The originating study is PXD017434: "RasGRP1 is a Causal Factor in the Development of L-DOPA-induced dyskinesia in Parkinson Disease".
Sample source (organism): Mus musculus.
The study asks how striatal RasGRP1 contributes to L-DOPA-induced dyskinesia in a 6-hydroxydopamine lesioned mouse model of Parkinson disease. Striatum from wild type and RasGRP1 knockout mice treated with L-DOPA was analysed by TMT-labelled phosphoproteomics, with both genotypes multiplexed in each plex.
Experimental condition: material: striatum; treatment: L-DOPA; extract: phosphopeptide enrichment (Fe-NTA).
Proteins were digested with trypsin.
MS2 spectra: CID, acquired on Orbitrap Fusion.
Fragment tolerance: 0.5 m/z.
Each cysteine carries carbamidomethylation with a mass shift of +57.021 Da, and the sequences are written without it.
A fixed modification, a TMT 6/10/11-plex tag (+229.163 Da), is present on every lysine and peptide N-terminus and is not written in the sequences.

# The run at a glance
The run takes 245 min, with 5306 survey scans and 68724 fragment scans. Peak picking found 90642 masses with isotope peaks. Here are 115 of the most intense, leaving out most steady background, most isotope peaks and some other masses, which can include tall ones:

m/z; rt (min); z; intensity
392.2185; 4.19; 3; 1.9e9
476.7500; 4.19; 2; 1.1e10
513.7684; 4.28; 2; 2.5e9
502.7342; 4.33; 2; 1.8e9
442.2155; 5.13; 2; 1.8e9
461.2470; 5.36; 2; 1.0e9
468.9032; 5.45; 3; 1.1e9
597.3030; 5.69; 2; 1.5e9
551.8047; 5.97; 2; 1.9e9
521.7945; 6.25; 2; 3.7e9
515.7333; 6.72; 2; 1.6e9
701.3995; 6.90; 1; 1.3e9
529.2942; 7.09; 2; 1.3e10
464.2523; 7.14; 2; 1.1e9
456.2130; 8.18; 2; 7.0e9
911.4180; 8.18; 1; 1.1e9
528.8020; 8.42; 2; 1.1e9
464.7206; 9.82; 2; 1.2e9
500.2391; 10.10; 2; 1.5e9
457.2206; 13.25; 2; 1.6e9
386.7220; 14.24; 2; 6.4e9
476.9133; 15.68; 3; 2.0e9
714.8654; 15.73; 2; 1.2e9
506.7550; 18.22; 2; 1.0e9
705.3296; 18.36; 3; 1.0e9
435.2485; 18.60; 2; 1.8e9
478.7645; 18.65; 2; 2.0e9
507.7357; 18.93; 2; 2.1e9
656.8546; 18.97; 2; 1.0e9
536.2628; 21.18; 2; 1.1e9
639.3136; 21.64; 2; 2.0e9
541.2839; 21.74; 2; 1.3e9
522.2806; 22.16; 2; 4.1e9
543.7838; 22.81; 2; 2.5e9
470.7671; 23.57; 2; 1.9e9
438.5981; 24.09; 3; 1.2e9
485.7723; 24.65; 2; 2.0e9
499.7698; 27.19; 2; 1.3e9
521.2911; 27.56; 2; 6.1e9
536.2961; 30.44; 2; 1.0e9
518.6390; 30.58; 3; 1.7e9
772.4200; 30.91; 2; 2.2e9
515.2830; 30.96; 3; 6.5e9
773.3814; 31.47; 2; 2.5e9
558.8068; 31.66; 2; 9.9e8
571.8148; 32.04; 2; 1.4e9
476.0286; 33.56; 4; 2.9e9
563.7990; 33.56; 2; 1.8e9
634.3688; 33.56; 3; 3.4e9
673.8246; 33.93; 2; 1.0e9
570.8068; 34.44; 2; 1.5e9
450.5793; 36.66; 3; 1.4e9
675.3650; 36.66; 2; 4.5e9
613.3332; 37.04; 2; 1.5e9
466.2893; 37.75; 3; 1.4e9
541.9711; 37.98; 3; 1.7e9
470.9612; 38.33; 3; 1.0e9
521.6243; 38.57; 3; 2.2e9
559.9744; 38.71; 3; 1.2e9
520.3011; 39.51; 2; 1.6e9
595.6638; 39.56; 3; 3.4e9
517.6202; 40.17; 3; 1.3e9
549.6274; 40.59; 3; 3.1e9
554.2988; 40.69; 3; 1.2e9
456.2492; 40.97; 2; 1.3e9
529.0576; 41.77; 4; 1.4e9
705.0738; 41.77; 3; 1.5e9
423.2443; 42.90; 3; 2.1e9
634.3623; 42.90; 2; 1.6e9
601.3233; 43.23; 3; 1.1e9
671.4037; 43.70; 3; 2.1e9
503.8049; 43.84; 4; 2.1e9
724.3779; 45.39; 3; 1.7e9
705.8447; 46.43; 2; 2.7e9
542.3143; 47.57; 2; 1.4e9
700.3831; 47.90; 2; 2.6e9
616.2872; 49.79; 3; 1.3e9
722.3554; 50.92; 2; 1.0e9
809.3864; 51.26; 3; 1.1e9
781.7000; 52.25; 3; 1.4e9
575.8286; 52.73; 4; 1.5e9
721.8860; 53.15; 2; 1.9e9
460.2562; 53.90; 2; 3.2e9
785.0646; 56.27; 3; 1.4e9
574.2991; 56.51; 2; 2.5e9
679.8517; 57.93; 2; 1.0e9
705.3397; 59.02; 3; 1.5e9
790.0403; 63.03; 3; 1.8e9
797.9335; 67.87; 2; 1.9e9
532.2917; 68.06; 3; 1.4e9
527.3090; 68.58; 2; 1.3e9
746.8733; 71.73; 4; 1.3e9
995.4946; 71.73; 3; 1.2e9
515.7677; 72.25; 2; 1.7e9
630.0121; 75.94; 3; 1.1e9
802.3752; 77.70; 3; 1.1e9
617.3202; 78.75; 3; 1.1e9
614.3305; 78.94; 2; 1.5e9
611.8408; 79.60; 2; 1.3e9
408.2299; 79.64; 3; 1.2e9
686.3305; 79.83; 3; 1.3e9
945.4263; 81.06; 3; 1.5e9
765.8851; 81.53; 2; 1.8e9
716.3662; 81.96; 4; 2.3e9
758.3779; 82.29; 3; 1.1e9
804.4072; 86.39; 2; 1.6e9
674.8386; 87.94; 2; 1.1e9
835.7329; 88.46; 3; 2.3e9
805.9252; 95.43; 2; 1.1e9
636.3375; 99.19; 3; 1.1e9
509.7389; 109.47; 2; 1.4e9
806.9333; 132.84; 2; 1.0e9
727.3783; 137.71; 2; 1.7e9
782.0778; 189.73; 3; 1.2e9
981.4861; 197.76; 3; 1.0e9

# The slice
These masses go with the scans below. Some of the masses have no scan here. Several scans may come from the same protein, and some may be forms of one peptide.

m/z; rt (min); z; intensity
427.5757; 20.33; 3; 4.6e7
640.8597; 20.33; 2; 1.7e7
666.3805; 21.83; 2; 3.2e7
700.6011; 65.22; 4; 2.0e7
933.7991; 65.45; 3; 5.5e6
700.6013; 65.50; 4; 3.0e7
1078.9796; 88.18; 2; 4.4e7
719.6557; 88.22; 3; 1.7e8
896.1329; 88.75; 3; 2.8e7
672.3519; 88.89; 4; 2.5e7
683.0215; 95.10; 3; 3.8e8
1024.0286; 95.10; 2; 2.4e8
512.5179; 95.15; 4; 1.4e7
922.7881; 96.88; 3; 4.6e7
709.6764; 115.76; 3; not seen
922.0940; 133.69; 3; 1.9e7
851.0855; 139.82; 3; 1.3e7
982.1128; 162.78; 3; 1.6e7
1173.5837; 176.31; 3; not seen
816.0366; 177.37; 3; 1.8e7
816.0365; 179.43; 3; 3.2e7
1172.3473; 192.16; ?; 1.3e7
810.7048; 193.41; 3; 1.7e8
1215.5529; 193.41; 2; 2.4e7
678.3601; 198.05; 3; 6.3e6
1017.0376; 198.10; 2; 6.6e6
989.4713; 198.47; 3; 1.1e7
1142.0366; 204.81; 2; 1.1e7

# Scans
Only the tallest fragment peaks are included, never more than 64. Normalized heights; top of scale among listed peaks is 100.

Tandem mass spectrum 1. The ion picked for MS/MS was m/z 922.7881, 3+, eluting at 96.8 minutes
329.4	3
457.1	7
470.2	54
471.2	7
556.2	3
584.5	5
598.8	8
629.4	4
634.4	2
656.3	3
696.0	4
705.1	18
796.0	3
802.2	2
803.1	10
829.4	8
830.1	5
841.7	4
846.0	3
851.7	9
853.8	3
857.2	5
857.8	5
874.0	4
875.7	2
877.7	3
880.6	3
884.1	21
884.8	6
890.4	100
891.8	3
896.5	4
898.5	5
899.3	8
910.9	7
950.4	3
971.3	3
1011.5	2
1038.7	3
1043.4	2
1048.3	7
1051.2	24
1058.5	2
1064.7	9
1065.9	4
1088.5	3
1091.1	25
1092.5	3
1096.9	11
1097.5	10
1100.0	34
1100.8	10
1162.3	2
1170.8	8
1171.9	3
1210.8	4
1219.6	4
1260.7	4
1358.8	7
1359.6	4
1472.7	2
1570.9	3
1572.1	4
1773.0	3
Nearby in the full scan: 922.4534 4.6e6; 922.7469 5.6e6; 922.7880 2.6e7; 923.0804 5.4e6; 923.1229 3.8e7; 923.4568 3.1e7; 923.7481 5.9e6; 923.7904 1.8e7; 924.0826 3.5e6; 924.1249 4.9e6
Candidates: {"VPSAPGQES[Phospho]PVPDTKST[Phospho]PPTR": "75%", "VPS[Phospho]APGQESPVPDTKST[Phospho]PPTR": "10%", "VPSAPGQES[Phospho]PVPDTKS[Phospho]TPPTR": "5%"}
Identified fragments for the first candidate:
| m/z | ion |
|---|---|
| 329.4 | b(1) |
| 470.2 | y(4) |
| 471.2 | y(4)+i |
| 584.5 | b(4) |
| 598.8 | y(8)(2+) |
| 705.1 | y(10)(2+) |
| 803.1 | y(12)(2+) |
| 890.4 | precursor-H3PO4(3+) |
| 1058.5 | b(16)(2+) |
| 1064.7 | b(9)-H3PO4 |
| 1065.9 | b(9)-H3PO4+i |
| 1100.0 | b(17)-H3PO4(2+) |
| 1170.8 | y(20)-H3PO4(2+) |
| 1219.6 | y(20)(2+) |
| 1260.7 | b(11)-H3PO4 |
| 1358.8 | b(11) |
| 1359.6 | b(11)+i |
| 1472.7 | b(13)-H3PO4 |
| 1570.9 | b(13) |

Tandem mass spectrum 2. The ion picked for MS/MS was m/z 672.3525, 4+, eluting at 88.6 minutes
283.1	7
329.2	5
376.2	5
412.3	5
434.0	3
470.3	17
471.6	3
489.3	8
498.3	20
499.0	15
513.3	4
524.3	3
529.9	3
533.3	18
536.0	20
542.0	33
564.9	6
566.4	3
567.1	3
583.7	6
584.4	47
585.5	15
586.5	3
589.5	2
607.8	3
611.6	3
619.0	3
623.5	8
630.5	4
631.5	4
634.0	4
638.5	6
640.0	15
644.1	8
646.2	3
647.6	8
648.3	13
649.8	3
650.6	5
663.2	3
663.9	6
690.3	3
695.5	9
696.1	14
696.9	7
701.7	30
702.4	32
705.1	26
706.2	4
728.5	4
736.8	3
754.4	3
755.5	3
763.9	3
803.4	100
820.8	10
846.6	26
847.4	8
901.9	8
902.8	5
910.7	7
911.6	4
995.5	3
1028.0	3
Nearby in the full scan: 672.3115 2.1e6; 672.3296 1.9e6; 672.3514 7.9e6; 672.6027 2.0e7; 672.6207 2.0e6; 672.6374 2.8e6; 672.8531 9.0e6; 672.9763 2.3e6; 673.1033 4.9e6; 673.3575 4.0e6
Candidates: {"VPSAPGQESPVPDTKST[Phospho]PPTR": "70%", "VPSAPGQESPVPDTKS[Phospho]TPPTR": "20%", "VPSAPGQESPVPDT[Phospho]KSTPPTR": "5%"}
Identified fragments for the first candidate:
| m/z | ion |
|---|---|
| 329.2 | b(1) |
| 470.3 | y(4) |
| 513.3 | b(3) |
| 536.0 | y(12)(3+) |
| 542.0 | b(9)(2+) |
| 566.4 | b(4)-H2O |
| 584.4 | b(4) |
| 585.5 | b(4)+i |
| 640.0 | b(11)(2+) |
| 648.3 | precursor-H3PO4(4+) |
| 705.1 | y(10)(2+) |
| 803.4 | y(12)(2+) |
| 846.6 | y(13)(2+) |
| 995.5 | b(8) |

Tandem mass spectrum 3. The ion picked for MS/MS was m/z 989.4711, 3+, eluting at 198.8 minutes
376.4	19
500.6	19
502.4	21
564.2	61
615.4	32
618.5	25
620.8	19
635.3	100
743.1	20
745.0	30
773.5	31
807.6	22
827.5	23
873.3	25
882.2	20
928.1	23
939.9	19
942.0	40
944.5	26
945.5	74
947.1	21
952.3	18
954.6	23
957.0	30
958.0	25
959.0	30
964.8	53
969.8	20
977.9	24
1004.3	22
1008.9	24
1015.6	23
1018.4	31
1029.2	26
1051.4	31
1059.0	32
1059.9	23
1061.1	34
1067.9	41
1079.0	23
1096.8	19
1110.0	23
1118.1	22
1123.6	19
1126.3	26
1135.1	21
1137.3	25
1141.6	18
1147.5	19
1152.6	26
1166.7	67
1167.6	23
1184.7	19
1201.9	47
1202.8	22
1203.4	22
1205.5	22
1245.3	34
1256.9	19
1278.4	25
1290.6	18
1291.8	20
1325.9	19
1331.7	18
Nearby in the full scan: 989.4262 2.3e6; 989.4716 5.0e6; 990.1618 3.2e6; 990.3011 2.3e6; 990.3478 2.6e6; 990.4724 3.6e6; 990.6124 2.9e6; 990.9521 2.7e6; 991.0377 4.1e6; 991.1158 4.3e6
Candidates: {"AAQSSVTAS[Phospho]PQTEEFFDLIASSQSR": "65%", "AAQSSVTASPQT[Phospho]EEFFDLIASSQSR": "10%", "AAQSSVT[Phospho]ASPQTEEFFDLIASSQSR": "5%"}
Identified fragments for the first candidate:
| m/z | ion |
|---|---|
| 564.2 | y(5) |
| 635.3 | y(6) |
| 773.5 | b(6) |
| 873.3 | b(15)-H3PO4(2+) |
| 928.1 | y(16)(2+) |
| 945.5 | b(8) |
| 947.1 | b(16)-H3PO4(2+) |
| 957.0 | precursor-H3PO4(3+) |
| 1061.1 | b(18)-H3PO4(2+) |
| 1110.0 | b(18)(2+) |
| 1123.6 | y(10) |
| 1141.6 | y(21)-H3PO4(2+) |
| 1147.5 | y(20)(2+) |
| 1166.7 | b(19)(2+) |
| 1201.9 | b(20)(2+) |
| 1245.3 | b(21)(2+) |

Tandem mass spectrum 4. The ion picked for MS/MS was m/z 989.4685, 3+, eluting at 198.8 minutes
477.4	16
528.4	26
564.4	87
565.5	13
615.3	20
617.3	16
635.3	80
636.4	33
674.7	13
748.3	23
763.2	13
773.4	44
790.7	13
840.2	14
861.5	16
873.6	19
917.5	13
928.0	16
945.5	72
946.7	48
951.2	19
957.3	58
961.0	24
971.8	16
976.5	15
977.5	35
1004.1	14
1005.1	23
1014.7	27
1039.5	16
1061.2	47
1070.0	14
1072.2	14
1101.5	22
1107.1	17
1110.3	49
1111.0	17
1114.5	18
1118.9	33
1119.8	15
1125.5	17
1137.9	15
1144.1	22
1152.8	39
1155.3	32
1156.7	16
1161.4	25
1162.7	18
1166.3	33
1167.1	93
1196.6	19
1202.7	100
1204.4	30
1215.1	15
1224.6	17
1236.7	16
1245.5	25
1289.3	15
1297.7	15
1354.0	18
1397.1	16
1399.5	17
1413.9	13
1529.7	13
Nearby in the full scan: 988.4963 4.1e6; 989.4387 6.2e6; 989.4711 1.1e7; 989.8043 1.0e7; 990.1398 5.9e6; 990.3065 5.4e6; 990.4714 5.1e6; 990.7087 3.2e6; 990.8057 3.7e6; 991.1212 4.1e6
Candidates: {"AAQSSVTAS[Phospho]PQTEEFFDLIASSQSR": "85%"}
Identified fragments:
| m/z | ion |
|---|---|
| 477.4 | y(4) |
| 564.4 | y(5) |
| 565.5 | y(5)+i |
| 617.3 | y(6)-H2O |
| 635.3 | y(6) |
| 636.4 | y(6)+i |
| 748.3 | y(7) |
| 773.4 | b(6) |
| 861.5 | y(8) |
| 873.6 | b(15)-H3PO4(2+) |
| 917.5 | a(8) |
| 928.0 | y(16)(2+) |
| 945.5 | b(8) |
| 976.5 | y(9) |
| 1061.2 | b(18)-H3PO4(2+) |
| 1110.3 | b(18)(2+) |
| 1166.3 | b(19)(2+) |
| 1196.6 | b(21)-H3PO4(2+) |
| 1236.7 | b(21)-H2O(2+) |
| 1245.5 | b(21)(2+) |
| 1289.3 | b(22)(2+) or y(23)-H2O(2+) |
| 1397.1 | b(24)(2+) |
| 1399.5 | y(12) |

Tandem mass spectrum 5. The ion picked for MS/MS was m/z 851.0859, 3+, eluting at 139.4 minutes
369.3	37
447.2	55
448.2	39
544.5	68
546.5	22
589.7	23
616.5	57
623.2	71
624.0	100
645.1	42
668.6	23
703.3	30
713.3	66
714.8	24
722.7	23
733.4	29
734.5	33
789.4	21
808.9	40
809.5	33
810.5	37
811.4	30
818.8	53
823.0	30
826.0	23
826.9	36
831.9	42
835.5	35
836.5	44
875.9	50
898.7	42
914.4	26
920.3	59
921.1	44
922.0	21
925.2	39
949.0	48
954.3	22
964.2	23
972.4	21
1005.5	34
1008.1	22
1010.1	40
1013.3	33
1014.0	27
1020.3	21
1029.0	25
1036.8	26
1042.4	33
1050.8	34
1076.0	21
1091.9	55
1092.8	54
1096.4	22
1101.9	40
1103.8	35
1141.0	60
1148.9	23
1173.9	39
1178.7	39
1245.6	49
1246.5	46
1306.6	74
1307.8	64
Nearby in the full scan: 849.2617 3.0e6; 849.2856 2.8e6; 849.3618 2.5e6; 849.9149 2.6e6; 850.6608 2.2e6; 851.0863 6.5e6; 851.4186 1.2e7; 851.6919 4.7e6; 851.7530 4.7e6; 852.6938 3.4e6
Candidates: {"QEPEPGPNVEPSFT[Phospho]PPAVPPR": "85%"}
Identified fragments:
| m/z | ion |
|---|---|
| 369.3 | y(3) |
| 623.2 | y(11)(2+) |
| 713.3 | b(4) |
| 733.4 | y(7) |
| 810.5 | b(5) or b(13)-H2O(2+) |
| 818.8 | precursor-H3PO4(3+) |
| 914.4 | y(8) |
| 920.3 | y(17)(2+) |
| 1042.4 | b(17)(2+) |
| 1091.9 | b(18)(2+) or b(19)-H3PO4(2+) |
| 1141.0 | b(19)(2+) |
| 1245.6 | y(11) |
| 1246.5 | y(11)+i |
| 1306.6 | b(10) |

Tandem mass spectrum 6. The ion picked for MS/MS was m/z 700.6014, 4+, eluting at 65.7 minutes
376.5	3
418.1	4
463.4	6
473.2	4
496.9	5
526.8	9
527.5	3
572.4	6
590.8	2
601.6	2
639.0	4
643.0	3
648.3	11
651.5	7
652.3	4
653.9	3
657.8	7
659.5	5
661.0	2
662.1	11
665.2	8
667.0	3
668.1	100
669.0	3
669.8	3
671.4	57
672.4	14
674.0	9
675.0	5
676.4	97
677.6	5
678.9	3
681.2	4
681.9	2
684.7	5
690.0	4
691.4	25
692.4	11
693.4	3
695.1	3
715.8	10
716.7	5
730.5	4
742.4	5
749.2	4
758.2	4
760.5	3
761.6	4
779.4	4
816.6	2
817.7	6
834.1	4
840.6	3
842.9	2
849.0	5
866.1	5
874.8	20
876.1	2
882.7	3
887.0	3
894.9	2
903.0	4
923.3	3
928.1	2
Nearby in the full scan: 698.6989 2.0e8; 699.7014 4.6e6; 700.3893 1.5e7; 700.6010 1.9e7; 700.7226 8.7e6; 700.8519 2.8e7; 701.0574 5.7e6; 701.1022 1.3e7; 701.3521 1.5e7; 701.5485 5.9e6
Candidates: {"STPSQVTSEEKDGHS[Phospho]PMSK": "98%"}
Identified fragments:
| m/z | ion |
|---|---|
| 463.4 | y(2) |
| 526.8 | y(7)(2+) |
| 648.3 | b(14)(3+) |
| 671.4 | b(15)-H3PO4(3+) |
| 676.4 | precursor-H3PO4(4+) |
| 691.4 | y(4) |
| 692.4 | y(4)+i |
| 730.5 | b(5) |
| 760.5 | y(5)-H3PO4 |
| 874.8 | b(12)(2+) |

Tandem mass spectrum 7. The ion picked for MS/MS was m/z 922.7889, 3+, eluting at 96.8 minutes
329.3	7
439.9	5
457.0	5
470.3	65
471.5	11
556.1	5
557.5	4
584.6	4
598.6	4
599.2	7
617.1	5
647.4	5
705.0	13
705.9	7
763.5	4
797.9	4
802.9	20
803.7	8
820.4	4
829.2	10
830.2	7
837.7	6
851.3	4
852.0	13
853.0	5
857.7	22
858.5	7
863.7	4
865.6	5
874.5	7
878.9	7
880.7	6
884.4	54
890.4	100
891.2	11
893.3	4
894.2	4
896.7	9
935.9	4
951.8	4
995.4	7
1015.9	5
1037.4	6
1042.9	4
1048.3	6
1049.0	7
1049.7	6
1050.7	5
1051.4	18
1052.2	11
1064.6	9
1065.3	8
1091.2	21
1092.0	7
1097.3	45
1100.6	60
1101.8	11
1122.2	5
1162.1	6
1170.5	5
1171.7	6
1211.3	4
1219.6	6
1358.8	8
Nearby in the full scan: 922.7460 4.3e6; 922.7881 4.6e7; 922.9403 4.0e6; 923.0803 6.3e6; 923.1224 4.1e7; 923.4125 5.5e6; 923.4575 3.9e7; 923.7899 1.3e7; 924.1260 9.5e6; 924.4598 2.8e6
Candidates: {"VPSAPGQES[Phospho]PVPDTKST[Phospho]PPTR": "45%", "VPSAPGQES[Phospho]PVPDTKS[Phospho]TPPTR": "25%", "VPSAPGQES[Phospho]PVPDT[Phospho]KSTPPTR": "15%"}
Identified fragments for the first candidate:
| m/z | ion |
|---|---|
| 329.3 | b(1) |
| 470.3 | y(4) |
| 471.5 | y(4)+i |
| 705.0 | y(10)(2+) |
| 802.9 | y(12)(2+) |
| 837.7 | y(13)-H3PO4(2+) |
| 890.4 | precursor-H3PO4(3+) |
| 995.4 | b(8) |
| 1064.6 | b(9)-H3PO4 |
| 1122.2 | y(19)-H3PO4(2+) |
| 1170.5 | y(20)-H3PO4(2+) |
| 1219.6 | y(20)(2+) |
| 1358.8 | b(11) |

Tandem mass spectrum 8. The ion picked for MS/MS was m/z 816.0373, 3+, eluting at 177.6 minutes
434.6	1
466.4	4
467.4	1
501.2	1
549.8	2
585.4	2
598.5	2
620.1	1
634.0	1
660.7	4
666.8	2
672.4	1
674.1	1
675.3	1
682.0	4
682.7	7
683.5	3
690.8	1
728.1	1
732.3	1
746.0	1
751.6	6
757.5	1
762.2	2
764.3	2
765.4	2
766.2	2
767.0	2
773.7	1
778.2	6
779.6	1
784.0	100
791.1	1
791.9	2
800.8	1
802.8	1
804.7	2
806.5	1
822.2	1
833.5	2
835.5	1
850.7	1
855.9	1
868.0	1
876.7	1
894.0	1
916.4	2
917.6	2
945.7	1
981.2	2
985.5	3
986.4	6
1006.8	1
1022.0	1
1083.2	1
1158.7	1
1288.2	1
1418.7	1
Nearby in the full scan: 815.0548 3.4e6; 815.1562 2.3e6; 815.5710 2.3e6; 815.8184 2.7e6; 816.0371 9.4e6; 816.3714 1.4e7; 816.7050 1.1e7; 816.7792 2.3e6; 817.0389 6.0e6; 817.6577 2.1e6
Candidates: {"SPFEIIS[Phospho]PPAS[Phospho]PPEM[Oxidation]TGQR": "70%", "SPFEIIS[Phospho]PPASPPEM[Oxidation]T[Phospho]GQR": "15%"}
Identified fragments for the first candidate:
| m/z | ion |
|---|---|
| 466.4 | y(8)(2+) |
| 682.7 | y(12)(2+) |
| 916.4 | b(6) |
| 985.5 | b(7)-H3PO4 |

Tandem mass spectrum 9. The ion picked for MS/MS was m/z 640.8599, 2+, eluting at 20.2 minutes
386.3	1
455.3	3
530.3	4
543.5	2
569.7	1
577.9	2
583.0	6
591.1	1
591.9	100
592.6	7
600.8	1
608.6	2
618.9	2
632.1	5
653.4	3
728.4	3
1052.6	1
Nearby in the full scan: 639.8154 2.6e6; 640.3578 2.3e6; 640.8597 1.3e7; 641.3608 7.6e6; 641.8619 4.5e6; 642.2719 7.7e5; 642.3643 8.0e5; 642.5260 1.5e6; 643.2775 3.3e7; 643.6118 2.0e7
Candidates: {"RS[Phospho]PTPGK": "90%"}
Identified fragments:
| m/z | ion |
|---|---|
| 386.3 | b(1) |
| 455.3 | b(2)-H3PO4 |
| 530.3 | y(3) |
| 591.9 | precursor-H3PO4(2+) |
| 653.4 | b(4)-H3PO4 |
| 728.4 | y(5) |

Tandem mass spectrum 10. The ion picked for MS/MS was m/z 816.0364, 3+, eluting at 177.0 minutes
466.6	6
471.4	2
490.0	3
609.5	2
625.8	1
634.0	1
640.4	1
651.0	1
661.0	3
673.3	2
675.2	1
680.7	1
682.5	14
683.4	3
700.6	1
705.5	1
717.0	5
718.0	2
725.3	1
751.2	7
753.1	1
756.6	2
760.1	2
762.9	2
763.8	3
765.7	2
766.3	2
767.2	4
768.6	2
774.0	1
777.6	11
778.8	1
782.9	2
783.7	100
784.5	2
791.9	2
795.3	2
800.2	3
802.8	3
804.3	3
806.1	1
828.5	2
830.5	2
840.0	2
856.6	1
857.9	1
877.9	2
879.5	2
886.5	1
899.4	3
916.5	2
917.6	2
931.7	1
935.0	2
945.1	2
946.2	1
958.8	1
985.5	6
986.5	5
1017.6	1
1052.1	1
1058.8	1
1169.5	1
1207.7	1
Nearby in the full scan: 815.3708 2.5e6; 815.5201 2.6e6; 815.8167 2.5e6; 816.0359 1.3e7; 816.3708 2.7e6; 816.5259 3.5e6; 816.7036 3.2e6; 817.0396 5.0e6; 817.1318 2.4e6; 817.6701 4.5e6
Candidates: {"SPFEIIS[Phospho]PPAS[Phospho]PPEM[Oxidation]TGQR": "75%", "SPFEIIS[Phospho]PPASPPEM[Oxidation]T[Phospho]GQR": "10%"}
Identified fragments for the first candidate:
| m/z | ion |
|---|---|
| 682.5 | y(12)(2+) |
| 717.0 | y(13)-H3PO4(2+) |
| 765.7 | y(13)(2+) |
| 783.7 | precursor-H3PO4(3+) |
| 916.5 | b(6) |
| 985.5 | b(7)-H3PO4 |
| 986.5 | b(7)-H3PO4+i |

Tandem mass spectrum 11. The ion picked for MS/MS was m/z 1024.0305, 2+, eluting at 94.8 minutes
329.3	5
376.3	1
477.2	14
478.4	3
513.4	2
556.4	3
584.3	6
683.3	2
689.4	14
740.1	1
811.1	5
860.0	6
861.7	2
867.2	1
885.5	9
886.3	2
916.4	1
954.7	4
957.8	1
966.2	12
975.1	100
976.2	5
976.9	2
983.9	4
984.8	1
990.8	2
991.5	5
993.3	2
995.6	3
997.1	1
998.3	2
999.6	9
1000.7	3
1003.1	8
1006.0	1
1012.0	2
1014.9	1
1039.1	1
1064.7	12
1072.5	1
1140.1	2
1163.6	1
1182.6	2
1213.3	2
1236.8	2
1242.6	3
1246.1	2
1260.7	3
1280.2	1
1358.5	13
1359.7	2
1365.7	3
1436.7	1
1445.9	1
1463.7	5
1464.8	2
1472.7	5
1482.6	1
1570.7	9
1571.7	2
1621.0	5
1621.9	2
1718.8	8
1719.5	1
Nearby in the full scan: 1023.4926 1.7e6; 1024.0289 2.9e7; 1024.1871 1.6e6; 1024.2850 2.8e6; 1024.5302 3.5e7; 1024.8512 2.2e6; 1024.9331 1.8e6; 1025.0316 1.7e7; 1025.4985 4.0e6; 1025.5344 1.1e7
Candidates: {"VPSAPGQES[Phospho]PVPDTK": "99%"}
Identified fragments:
| m/z | ion |
|---|---|
| 329.3 | b(1) |
| 477.2 | y(2) |
| 478.4 | y(2)+i |
| 556.4 | a(4) |
| 584.3 | b(4) |
| 689.4 | y(4) |
| 860.0 | y(14)(2+) |
| 885.5 | y(6) |
| 886.3 | y(6)+i |
| 975.1 | precursor-H3PO4(2+) |
| 995.6 | b(8) |
| 1064.7 | b(9)-H3PO4 |
| 1163.6 | y(8)-H2O |
| 1242.6 | b(10)-NH3 |
| 1260.7 | b(11)-H3PO4 |
| 1358.5 | b(11) |
| 1359.7 | b(11)+i |
| 1365.7 | y(11)-H3PO4 |
| 1436.7 | y(12)-H3PO4 |
| 1463.7 | y(11) |
| 1464.8 | y(11)+i |
| 1472.7 | b(13)-H3PO4 |
| 1570.7 | b(13) |
| 1571.7 | b(13)+i |
| 1621.0 | y(14)-H3PO4 |
| 1621.9 | y(14)-H3PO4+i |
| 1718.8 | y(14) |

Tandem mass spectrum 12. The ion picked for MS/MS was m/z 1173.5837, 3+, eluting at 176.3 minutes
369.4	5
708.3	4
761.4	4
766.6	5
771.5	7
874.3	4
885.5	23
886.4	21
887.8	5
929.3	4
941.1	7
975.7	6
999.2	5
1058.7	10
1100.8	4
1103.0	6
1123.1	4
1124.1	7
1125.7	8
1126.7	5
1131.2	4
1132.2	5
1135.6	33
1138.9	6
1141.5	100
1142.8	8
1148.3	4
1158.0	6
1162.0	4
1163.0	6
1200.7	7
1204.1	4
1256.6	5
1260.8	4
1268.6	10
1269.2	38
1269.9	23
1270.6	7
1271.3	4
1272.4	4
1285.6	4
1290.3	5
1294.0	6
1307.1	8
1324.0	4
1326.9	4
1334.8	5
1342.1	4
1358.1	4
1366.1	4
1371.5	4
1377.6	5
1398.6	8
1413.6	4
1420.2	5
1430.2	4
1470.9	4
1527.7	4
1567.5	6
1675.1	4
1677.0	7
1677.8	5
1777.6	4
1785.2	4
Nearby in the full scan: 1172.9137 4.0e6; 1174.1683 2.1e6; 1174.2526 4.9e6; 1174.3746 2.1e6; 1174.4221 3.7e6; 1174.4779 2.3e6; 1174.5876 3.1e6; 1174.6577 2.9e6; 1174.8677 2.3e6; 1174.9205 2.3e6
Candidates: {"ELSSAVS[Phospho]PPNLHSDTPTFSYASLAGPTIPPR": "25%", "ELSSAVSPPNLHSDT[Phospho]PTFSYASLAGPTIPPR": "10%", "ELSS[Phospho]AVSPPNLHSDTPTFSYASLAGPTIPPR": "5%", "ELS[Phospho]SAVSPPNLHSDTPTFSYASLAGPTIPPR": "5%"}
Identified fragments for the first candidate:
| m/z | ion |
|---|---|
| 771.5 | b(12)(2+) |
| 874.3 | b(15)-H3PO4(2+) |
| 885.5 | b(7)-H3PO4 |
| 1268.6 | y(24)(2+) |
| 1307.1 | b(23)-H3PO4(2+) |
| 1371.5 | b(25)-H3PO4(2+) |
| 1675.1 | y(16) |

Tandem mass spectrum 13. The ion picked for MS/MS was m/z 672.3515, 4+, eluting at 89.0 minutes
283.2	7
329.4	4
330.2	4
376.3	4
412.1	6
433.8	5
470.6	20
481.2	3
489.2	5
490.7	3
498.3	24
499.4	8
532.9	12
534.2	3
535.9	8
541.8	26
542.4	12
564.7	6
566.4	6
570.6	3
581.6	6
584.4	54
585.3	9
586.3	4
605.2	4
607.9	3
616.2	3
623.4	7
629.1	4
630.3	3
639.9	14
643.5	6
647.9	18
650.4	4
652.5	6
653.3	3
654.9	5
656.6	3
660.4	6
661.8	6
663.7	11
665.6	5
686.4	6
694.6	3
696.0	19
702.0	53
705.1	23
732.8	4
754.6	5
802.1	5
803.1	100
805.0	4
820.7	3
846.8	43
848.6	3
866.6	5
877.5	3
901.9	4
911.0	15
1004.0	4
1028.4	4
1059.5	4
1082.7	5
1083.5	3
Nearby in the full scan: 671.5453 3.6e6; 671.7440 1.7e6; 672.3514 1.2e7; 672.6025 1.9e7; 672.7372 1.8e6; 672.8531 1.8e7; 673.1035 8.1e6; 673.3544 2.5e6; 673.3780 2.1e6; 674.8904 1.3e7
Candidates: {"VPSAPGQESPVPDTKST[Phospho]PPTR": "75%", "VPSAPGQESPVPDTKS[Phospho]TPPTR": "20%"}
Identified fragments for the first candidate:
| m/z | ion |
|---|---|
| 329.4 | b(1) |
| 498.3 | b(8)(2+) |
| 535.9 | y(12)(3+) |
| 541.8 | b(9)(2+) |
| 566.4 | b(4)-H2O |
| 584.4 | b(4) |
| 585.3 | b(4)+i |
| 639.9 | b(11)(2+) |
| 647.9 | precursor-H3PO4(4+) |
| 696.0 | y(10)-H2O(2+) or y(17)-H2O(3+) |
| 702.0 | y(17)(3+) |
| 705.1 | y(10)(2+) |
| 803.1 | y(12)(2+) |
| 846.8 | y(13)(2+) |
| 866.6 | b(7) |
| 911.0 | y(14)(2+) |

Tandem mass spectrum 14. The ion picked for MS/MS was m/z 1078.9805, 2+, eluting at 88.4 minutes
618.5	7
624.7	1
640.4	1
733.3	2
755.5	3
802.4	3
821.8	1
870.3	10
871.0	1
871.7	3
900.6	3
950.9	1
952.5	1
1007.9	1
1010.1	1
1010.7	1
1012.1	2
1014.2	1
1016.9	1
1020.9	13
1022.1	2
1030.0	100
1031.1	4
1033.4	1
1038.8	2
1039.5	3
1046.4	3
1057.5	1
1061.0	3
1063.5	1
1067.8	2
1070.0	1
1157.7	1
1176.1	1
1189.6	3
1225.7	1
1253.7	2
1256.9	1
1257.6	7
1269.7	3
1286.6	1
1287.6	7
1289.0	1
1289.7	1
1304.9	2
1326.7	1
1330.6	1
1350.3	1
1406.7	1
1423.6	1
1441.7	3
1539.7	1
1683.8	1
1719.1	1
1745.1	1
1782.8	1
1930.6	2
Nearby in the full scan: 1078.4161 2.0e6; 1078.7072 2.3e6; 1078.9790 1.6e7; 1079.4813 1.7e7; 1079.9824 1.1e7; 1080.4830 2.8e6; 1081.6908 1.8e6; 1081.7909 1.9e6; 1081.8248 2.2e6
Candidates: {"SHWDDGTNDS[Phospho]DLEK": "98%"}
Identified fragments:
| m/z | ion |
|---|---|
| 618.5 | y(3) |
| 755.5 | b(4) |
| 802.4 | y(5)-H3PO4 |
| 870.3 | b(5) |
| 900.6 | y(5) |
| 1030.0 | precursor-H3PO4(2+) |
| 1189.6 | y(9)-H3PO4 |
| 1257.6 | b(9) |
| 1269.7 | y(9)-H2O |
| 1287.6 | y(9) |
| 1304.9 | y(10)-H3PO4 |
| 1326.7 | b(10)-H3PO4 |
| 1441.7 | b(11)-H3PO4 |
| 1683.8 | b(13)-H3PO4 |

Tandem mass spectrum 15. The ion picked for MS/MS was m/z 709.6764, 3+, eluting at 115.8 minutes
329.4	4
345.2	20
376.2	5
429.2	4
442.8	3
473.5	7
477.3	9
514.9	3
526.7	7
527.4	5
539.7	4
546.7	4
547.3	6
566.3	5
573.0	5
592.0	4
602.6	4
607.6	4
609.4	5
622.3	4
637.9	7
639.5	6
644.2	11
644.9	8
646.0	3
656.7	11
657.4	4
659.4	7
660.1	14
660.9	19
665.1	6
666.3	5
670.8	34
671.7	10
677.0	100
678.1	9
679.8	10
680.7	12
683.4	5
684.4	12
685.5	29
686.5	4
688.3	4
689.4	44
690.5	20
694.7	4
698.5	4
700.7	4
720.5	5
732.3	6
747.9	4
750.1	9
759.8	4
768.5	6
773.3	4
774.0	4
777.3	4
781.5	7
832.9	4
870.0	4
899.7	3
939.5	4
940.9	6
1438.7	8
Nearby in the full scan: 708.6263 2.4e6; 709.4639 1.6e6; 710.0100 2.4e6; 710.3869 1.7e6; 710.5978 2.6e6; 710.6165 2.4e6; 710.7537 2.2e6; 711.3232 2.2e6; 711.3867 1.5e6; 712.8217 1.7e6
Against scan 11, this peptide measures about 79.96 Da heavier. Shared peaks include scan 11's b(1), y(2) and y(4). Moved by the same mass: that scan's b(11) to 1438.7.
Candidates: {"VPS[Phospho]APGQES[Phospho]PVPDTK": "99%"}
Identified fragments:
| m/z | ion |
|---|---|
| 329.4 | b(1) |
| 345.2 | y(4)(2+) |
| 376.2 | y(1) |
| 477.3 | y(2) |
| 566.3 | b(4)-H3PO4 |
| 573.0 | b(9)-H3PO4(2+) |
| 677.0 | precursor-H3PO4(3+) |
| 683.4 | y(11)-H3PO4(2+) |
| 689.4 | y(4) |
| 690.5 | y(4)+i |
| 720.5 | b(6)-H3PO4 |
| 732.3 | y(11)(2+) |
| 1438.7 | b(11) |

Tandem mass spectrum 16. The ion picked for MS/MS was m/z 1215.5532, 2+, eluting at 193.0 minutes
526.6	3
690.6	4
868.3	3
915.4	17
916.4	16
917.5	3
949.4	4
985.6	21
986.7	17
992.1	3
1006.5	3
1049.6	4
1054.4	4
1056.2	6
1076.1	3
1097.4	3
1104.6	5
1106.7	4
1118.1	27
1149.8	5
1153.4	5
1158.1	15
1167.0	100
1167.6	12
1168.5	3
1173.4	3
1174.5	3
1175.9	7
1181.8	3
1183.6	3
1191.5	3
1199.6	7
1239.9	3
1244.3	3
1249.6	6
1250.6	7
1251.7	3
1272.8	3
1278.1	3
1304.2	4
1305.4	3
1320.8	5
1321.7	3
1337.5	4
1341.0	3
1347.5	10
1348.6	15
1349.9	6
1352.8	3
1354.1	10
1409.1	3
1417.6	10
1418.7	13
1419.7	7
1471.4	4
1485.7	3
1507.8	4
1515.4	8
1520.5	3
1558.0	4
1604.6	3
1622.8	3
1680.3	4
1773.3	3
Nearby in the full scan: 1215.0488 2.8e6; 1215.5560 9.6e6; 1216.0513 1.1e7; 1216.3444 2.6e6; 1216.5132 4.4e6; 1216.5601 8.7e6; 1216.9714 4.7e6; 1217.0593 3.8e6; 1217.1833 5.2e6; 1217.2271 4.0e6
Candidates: {"SPFEIIS[Phospho]PPAS[Phospho]PPEMTGQR": "85%"}
Identified fragments:
| m/z | ion |
|---|---|
| 915.4 | y(8) |
| 916.4 | b(6) |
| 917.5 | b(6)+i |
| 1153.4 | y(10) |
| 1167.0 | precursor-H3PO4(2+) |
| 1347.5 | y(12) |
| 1348.6 | b(10) |
| 1417.6 | b(11)-H3PO4 |

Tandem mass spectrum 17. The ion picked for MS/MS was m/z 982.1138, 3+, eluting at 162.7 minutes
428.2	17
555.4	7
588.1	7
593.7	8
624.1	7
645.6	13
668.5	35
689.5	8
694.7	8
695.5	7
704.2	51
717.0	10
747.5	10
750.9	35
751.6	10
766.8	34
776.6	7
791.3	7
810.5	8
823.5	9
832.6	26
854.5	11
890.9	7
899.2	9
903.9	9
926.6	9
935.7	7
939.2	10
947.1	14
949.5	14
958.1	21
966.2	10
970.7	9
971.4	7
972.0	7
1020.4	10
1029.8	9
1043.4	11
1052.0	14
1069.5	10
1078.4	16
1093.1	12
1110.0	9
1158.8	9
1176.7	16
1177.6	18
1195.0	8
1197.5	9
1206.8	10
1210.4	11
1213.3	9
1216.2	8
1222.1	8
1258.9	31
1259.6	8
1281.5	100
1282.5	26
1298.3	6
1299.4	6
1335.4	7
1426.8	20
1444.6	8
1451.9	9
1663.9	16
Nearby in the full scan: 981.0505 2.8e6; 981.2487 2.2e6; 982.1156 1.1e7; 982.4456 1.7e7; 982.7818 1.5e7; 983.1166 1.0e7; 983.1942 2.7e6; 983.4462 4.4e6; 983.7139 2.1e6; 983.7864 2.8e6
Candidates: {"VDLAGS[Phospho]PEQEASGLPDPQQQCPPGAS": "90%"}
Identified fragments:
| m/z | ion |
|---|---|
| 428.2 | y(5) |
| 588.1 | y(6) |
| 704.2 | b(11)(2+) |
| 747.5 | b(12)(2+) |
| 766.8 | b(13)-H2O(2+) |
| 823.5 | b(14)-H2O(2+) |
| 832.6 | b(14)(2+) |
| 1069.5 | y(10) |
| 1078.4 | b(8) |
| 1210.4 | b(21)-H3PO4(2+) |
| 1258.9 | b(21)(2+) or b(22)-H3PO4(2+) |
| 1281.5 | y(12) |
| 1282.5 | y(12)+i |
| 1663.9 | b(14) |

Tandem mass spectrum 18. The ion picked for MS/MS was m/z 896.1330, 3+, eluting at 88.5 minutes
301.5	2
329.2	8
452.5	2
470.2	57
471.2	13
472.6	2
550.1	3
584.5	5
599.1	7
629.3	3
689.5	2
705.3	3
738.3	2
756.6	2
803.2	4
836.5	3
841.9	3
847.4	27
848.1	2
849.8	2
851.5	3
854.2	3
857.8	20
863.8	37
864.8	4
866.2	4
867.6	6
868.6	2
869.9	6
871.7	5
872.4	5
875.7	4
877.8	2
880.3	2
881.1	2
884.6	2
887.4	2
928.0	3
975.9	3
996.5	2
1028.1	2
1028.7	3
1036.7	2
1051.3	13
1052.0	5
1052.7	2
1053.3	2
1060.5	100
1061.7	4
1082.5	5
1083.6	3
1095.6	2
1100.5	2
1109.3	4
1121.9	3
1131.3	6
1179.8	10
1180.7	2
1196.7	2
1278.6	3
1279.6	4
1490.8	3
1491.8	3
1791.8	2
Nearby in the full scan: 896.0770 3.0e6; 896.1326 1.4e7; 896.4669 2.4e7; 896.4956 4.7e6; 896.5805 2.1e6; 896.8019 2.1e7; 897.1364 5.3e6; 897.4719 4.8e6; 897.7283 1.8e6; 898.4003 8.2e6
Compared with scan 11, the neutral mass is about 639.33 Da heavier. Shared peaks include scan 11's b(1) and b(4). Moved by the same mass, divided by the ion's charge: scan 11's y(14)(2+) to 1179.8 (y(20)(2+) here).
Candidates: {"VPSAPGQESPVPDTKST[Phospho]PPTR": "70%", "VPSAPGQESPVPDTKS[Phospho]TPPTR": "20%", "VPSAPGQESPVPDT[Phospho]KSTPPTR": "10%"}
Identified fragments for the first candidate:
| m/z | ion |
|---|---|
| 329.2 | b(1) |
| 470.2 | y(4) |
| 471.2 | y(4)+i |
| 550.1 | y(8)-H3PO4(2+) |
| 584.5 | b(4) |
| 599.1 | y(8)(2+) |
| 803.2 | y(12)(2+) |
| 863.8 | precursor-H3PO4(3+) |
| 1060.5 | b(17)-H3PO4(2+) |
| 1082.5 | b(9) |
| 1083.6 | b(9)+i |
| 1095.6 | y(7) |
| 1179.8 | y(20)(2+) |
| 1196.7 | y(8) |
| 1278.6 | b(11) |
| 1490.8 | b(13) |

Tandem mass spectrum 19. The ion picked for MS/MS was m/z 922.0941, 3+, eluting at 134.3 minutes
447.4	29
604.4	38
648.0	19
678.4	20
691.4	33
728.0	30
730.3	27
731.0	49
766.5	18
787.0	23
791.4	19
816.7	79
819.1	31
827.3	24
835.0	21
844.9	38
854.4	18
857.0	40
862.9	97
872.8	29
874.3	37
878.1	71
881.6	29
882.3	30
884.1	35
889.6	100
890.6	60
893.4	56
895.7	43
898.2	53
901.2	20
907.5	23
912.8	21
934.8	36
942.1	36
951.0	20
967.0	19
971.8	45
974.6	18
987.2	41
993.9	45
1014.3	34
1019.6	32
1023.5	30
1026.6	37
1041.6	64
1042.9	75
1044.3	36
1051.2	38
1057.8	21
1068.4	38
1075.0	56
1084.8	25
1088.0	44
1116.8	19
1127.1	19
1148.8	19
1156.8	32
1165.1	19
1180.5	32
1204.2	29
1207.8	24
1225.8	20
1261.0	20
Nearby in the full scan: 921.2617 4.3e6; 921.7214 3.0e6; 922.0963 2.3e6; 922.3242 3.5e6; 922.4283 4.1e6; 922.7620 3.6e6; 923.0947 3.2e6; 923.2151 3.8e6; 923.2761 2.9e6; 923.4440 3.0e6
Candidates: {"APIS[Phospho]LSQDPSPPLN[Deamidated]GSTTSCGPDR": "30%"}
Identified fragments:
| m/z | ion |
|---|---|
| 447.4 | y(8)(2+) |
| 604.4 | y(5) |
| 678.4 | b(4) |
| 691.4 | y(6) |
| 730.3 | y(14)(2+) |
| 791.4 | b(5) |
| 889.6 | precursor-H3PO4(3+) |
| 893.4 | y(8) |
| 987.2 | b(17)(2+) |
| 1023.5 | b(8)-H3PO4 |
| 1044.3 | y(20)(2+) |
| 1207.8 | b(10)-H3PO4 |

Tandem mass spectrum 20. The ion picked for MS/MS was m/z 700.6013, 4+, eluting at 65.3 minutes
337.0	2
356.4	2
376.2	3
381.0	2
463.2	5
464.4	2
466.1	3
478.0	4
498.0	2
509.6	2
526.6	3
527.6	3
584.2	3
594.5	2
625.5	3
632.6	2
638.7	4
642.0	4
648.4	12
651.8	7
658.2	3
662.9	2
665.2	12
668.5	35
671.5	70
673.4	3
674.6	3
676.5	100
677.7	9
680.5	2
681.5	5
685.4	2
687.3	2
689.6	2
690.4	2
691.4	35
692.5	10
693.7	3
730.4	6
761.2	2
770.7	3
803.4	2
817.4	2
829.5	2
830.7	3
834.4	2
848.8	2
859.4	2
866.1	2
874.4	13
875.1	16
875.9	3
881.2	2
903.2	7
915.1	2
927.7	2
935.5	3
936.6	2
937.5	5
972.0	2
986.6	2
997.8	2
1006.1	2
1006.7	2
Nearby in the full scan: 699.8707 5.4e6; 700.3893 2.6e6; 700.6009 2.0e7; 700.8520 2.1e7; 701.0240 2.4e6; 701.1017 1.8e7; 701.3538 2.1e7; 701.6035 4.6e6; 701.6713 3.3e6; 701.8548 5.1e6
Same precursor as scan 6 and at about the same time. The peaks in common include scan 6's b(5), b(12)(2+), b(14)(3+), y(2) and y(4).
Candidates: {"STPSQVTSEEKDGHS[Phospho]PMSK": "99%"}
Identified fragments:
| m/z | ion |
|---|---|
| 376.2 | y(1) |
| 463.2 | y(2) |
| 464.4 | y(2)+i |
| 648.4 | b(14)(3+) |
| 671.5 | b(15)-H3PO4(3+) |
| 673.4 | y(4)-H2O |
| 676.5 | precursor-H3PO4(4+) |
| 691.4 | y(4) |
| 692.5 | y(4)+i |
| 730.4 | b(5) |
| 829.5 | b(6) |
| 874.4 | b(12)(2+) |
| 903.2 | b(13)(2+) |
| 935.5 | y(12)(2+) |

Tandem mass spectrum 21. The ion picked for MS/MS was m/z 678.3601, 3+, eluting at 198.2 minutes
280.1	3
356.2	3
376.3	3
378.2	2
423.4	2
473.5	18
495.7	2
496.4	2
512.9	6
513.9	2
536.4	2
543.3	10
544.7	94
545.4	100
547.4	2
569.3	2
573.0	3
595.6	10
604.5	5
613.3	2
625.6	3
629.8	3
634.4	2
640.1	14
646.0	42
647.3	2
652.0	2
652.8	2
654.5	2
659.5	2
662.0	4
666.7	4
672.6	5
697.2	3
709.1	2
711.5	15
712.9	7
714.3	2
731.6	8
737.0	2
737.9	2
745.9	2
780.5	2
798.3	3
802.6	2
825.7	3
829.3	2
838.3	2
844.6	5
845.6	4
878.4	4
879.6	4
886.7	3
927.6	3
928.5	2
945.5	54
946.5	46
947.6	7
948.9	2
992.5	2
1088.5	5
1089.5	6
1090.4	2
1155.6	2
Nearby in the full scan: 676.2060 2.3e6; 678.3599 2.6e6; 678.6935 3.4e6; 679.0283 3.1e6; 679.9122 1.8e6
Candidates: {"SLWDLTPLS[Phospho]PAPLASR": "99%"}
Identified fragments:
| m/z | ion |
|---|---|
| 473.5 | b(6)(2+) |
| 543.3 | y(5) |
| 544.7 | y(10)(2+) |
| 595.6 | y(11)(2+) |
| 646.0 | precursor-H3PO4(3+) |
| 652.0 | y(12)(2+) |
| 697.2 | b(11)-H3PO4(2+) |
| 711.5 | y(7) |
| 780.5 | y(8)-H3PO4 |
| 844.6 | b(5) |
| 845.6 | b(5)+i |
| 878.4 | y(8) |
| 927.6 | b(6)-H2O |
| 928.5 | b(6)-H2O+i |
| 945.5 | b(6) |
| 1088.5 | y(10) |

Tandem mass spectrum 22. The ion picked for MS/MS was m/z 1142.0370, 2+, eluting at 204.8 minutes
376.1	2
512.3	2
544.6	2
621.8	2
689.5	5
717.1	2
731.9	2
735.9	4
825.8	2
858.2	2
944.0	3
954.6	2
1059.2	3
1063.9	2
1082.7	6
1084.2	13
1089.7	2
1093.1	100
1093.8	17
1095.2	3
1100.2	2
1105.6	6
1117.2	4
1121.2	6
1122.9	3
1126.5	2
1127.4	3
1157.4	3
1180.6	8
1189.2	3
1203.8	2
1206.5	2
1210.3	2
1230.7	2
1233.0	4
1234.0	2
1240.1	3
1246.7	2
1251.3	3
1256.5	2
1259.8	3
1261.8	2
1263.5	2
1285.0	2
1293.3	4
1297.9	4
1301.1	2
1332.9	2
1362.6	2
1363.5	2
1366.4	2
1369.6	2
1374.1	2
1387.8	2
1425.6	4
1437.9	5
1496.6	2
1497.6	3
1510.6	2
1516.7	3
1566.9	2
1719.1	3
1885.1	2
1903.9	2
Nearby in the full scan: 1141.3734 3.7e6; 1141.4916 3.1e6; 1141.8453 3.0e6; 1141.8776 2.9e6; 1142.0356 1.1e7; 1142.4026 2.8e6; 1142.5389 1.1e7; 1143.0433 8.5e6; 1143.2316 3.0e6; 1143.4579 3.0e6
Candidates: {"APS[Phospho]SDEECFFDLLSK": "55%", "APSS[Phospho]DEECFFDLLSK": "40%"}
Identified fragments for the first candidate:
| m/z | ion |
|---|---|
| 689.5 | y(4) |
| 1093.1 | precursor-H3PO4(2+) |
| 1157.4 | a(8) |
| 1369.6 | y(9)-H2O |
| 1496.6 | b(11)-H3PO4 |
| 1516.7 | y(10) |

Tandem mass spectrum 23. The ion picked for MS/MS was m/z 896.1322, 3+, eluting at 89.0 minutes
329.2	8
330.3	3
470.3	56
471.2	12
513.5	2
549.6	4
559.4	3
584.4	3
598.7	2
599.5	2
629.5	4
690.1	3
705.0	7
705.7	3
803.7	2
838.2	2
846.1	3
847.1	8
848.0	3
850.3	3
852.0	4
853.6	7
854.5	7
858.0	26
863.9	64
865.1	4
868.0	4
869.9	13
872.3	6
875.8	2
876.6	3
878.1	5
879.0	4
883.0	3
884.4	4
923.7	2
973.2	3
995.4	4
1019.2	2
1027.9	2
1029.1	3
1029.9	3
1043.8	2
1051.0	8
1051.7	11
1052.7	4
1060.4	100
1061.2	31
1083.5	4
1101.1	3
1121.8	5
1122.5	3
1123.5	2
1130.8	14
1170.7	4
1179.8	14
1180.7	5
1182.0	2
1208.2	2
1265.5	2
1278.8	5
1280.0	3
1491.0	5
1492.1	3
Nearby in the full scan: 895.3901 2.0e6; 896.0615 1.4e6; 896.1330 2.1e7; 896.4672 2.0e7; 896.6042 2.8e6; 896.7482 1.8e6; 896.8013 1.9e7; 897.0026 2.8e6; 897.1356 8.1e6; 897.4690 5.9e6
Against scan 11, this peptide measures about 639.33 Da heavier. Shared peaks include scan 11's b(1), b(4) and b(8).
Candidates: {"VPSAPGQESPVPDTKST[Phospho]PPTR": "60%", "VPSAPGQESPVPDTKS[Phospho]TPPTR": "15%", "VPSAPGQESPVPDT[Phospho]KSTPPTR": "10%"}
Identified fragments for the first candidate:
| m/z | ion |
|---|---|
| 329.2 | b(1) |
| 470.3 | y(4) |
| 471.2 | y(4)+i |
| 513.5 | b(3) |
| 584.4 | b(4) |
| 705.0 | y(10)(2+) |
| 863.9 | precursor-H3PO4(3+) |
| 995.4 | b(8) |
| 1051.7 | y(17)(2+) |
| 1060.4 | b(17)-H3PO4(2+) |
| 1130.8 | y(20)-H3PO4(2+) |
| 1179.8 | b(10) or y(20)(2+) |
| 1278.8 | b(11) |
| 1280.0 | b(11)+i |
| 1491.0 | b(13) |
| 1492.1 | b(13)+i |

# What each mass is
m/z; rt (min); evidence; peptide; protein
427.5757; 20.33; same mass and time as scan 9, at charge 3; RS[Phospho]PTPGK; Map1a
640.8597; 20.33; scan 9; RS[Phospho]PTPGK; Map1a
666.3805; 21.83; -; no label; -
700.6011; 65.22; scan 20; STPSQVTSEEKDGHS[Phospho]PMSK; Map1a
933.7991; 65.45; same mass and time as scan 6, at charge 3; STPSQVTSEEKDGHS[Phospho]PMSK; Map1a
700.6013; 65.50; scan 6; STPSQVTSEEKDGHS[Phospho]PMSK; Map1a
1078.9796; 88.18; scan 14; SHWDDGTNDS[Phospho]DLEK; Map1a
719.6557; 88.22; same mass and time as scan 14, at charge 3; SHWDDGTNDS[Phospho]DLEK; Map1a
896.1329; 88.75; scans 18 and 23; VPSAPGQESPVPDTKST[Phospho]PPTR (site uncertain); Map1a
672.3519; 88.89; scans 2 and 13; VPSAPGQESPVPDTKST[Phospho]PPTR (site uncertain); Map1a
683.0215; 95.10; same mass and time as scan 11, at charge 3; VPSAPGQES[Phospho]PVPDTK; Map1a
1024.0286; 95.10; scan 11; VPSAPGQES[Phospho]PVPDTK; Map1a
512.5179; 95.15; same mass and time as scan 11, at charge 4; VPSAPGQES[Phospho]PVPDTK; Map1a
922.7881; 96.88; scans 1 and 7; VPSAPGQES[Phospho]PVPDTKST[Phospho]PPTR (site uncertain); Map1a
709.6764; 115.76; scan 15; VPS[Phospho]APGQES[Phospho]PVPDTK; Map1a
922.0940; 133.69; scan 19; APIS[Phospho]LSQDPSPPLN[Deamidated]GSTTSCGPDR (only a guess); Map1a, if the peptide is right
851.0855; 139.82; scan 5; QEPEPGPNVEPSFT[Phospho]PPAVPPR; Map1a
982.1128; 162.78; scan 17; VDLAGS[Phospho]PEQEASGLPDPQQQCPPGAS; Gpsm1
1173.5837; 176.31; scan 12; ELSSAVS[Phospho]PPNLHSDTPTFSYASLAGPTIPPR (only a guess); Map1a, if the peptide is right
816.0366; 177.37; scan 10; SPFEIIS[Phospho]PPAS[Phospho]PPEM[Oxidation]TGQR (site uncertain); Map1a
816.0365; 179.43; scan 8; SPFEIIS[Phospho]PPAS[Phospho]PPEM[Oxidation]TGQR (site uncertain); Map1a
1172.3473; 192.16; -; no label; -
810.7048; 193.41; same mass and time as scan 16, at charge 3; SPFEIIS[Phospho]PPAS[Phospho]PPEMTGQR; Map1a
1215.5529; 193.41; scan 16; SPFEIIS[Phospho]PPAS[Phospho]PPEMTGQR; Map1a
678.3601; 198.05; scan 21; SLWDLTPLS[Phospho]PAPLASR; Map1a
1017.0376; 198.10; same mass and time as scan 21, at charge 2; SLWDLTPLS[Phospho]PAPLASR; Map1a
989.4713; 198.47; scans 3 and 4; AAQSSVTAS[Phospho]PQTEEFFDLIASSQSR; Gpsm1
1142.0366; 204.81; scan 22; APS[Phospho]SDEECFFDLLSK (site uncertain); Gpsm1

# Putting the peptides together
- Scans 1, 2, 5, 6, 7, 8, 9, 10, 11, 13, 14, 15, 16, 18, 20, 21 and 23: 8 peptides of Microtubule-associated protein 1A (Map1a, Q9QYR6). These scans cover residues 1762-1801, 2018-2038, 2073-2086, 2273-2288, 2602-2608 and 2623-2641 of its 2776 residues. Scans 12 and 19 may belong here too.
- Scans 3, 4, 17 and 22: 3 peptides of G-protein-signaling modulator 1 (Gpsm1, Q6IR34). These scans cover residues 488-502, 535-559 and 648-673 of its 673 residues.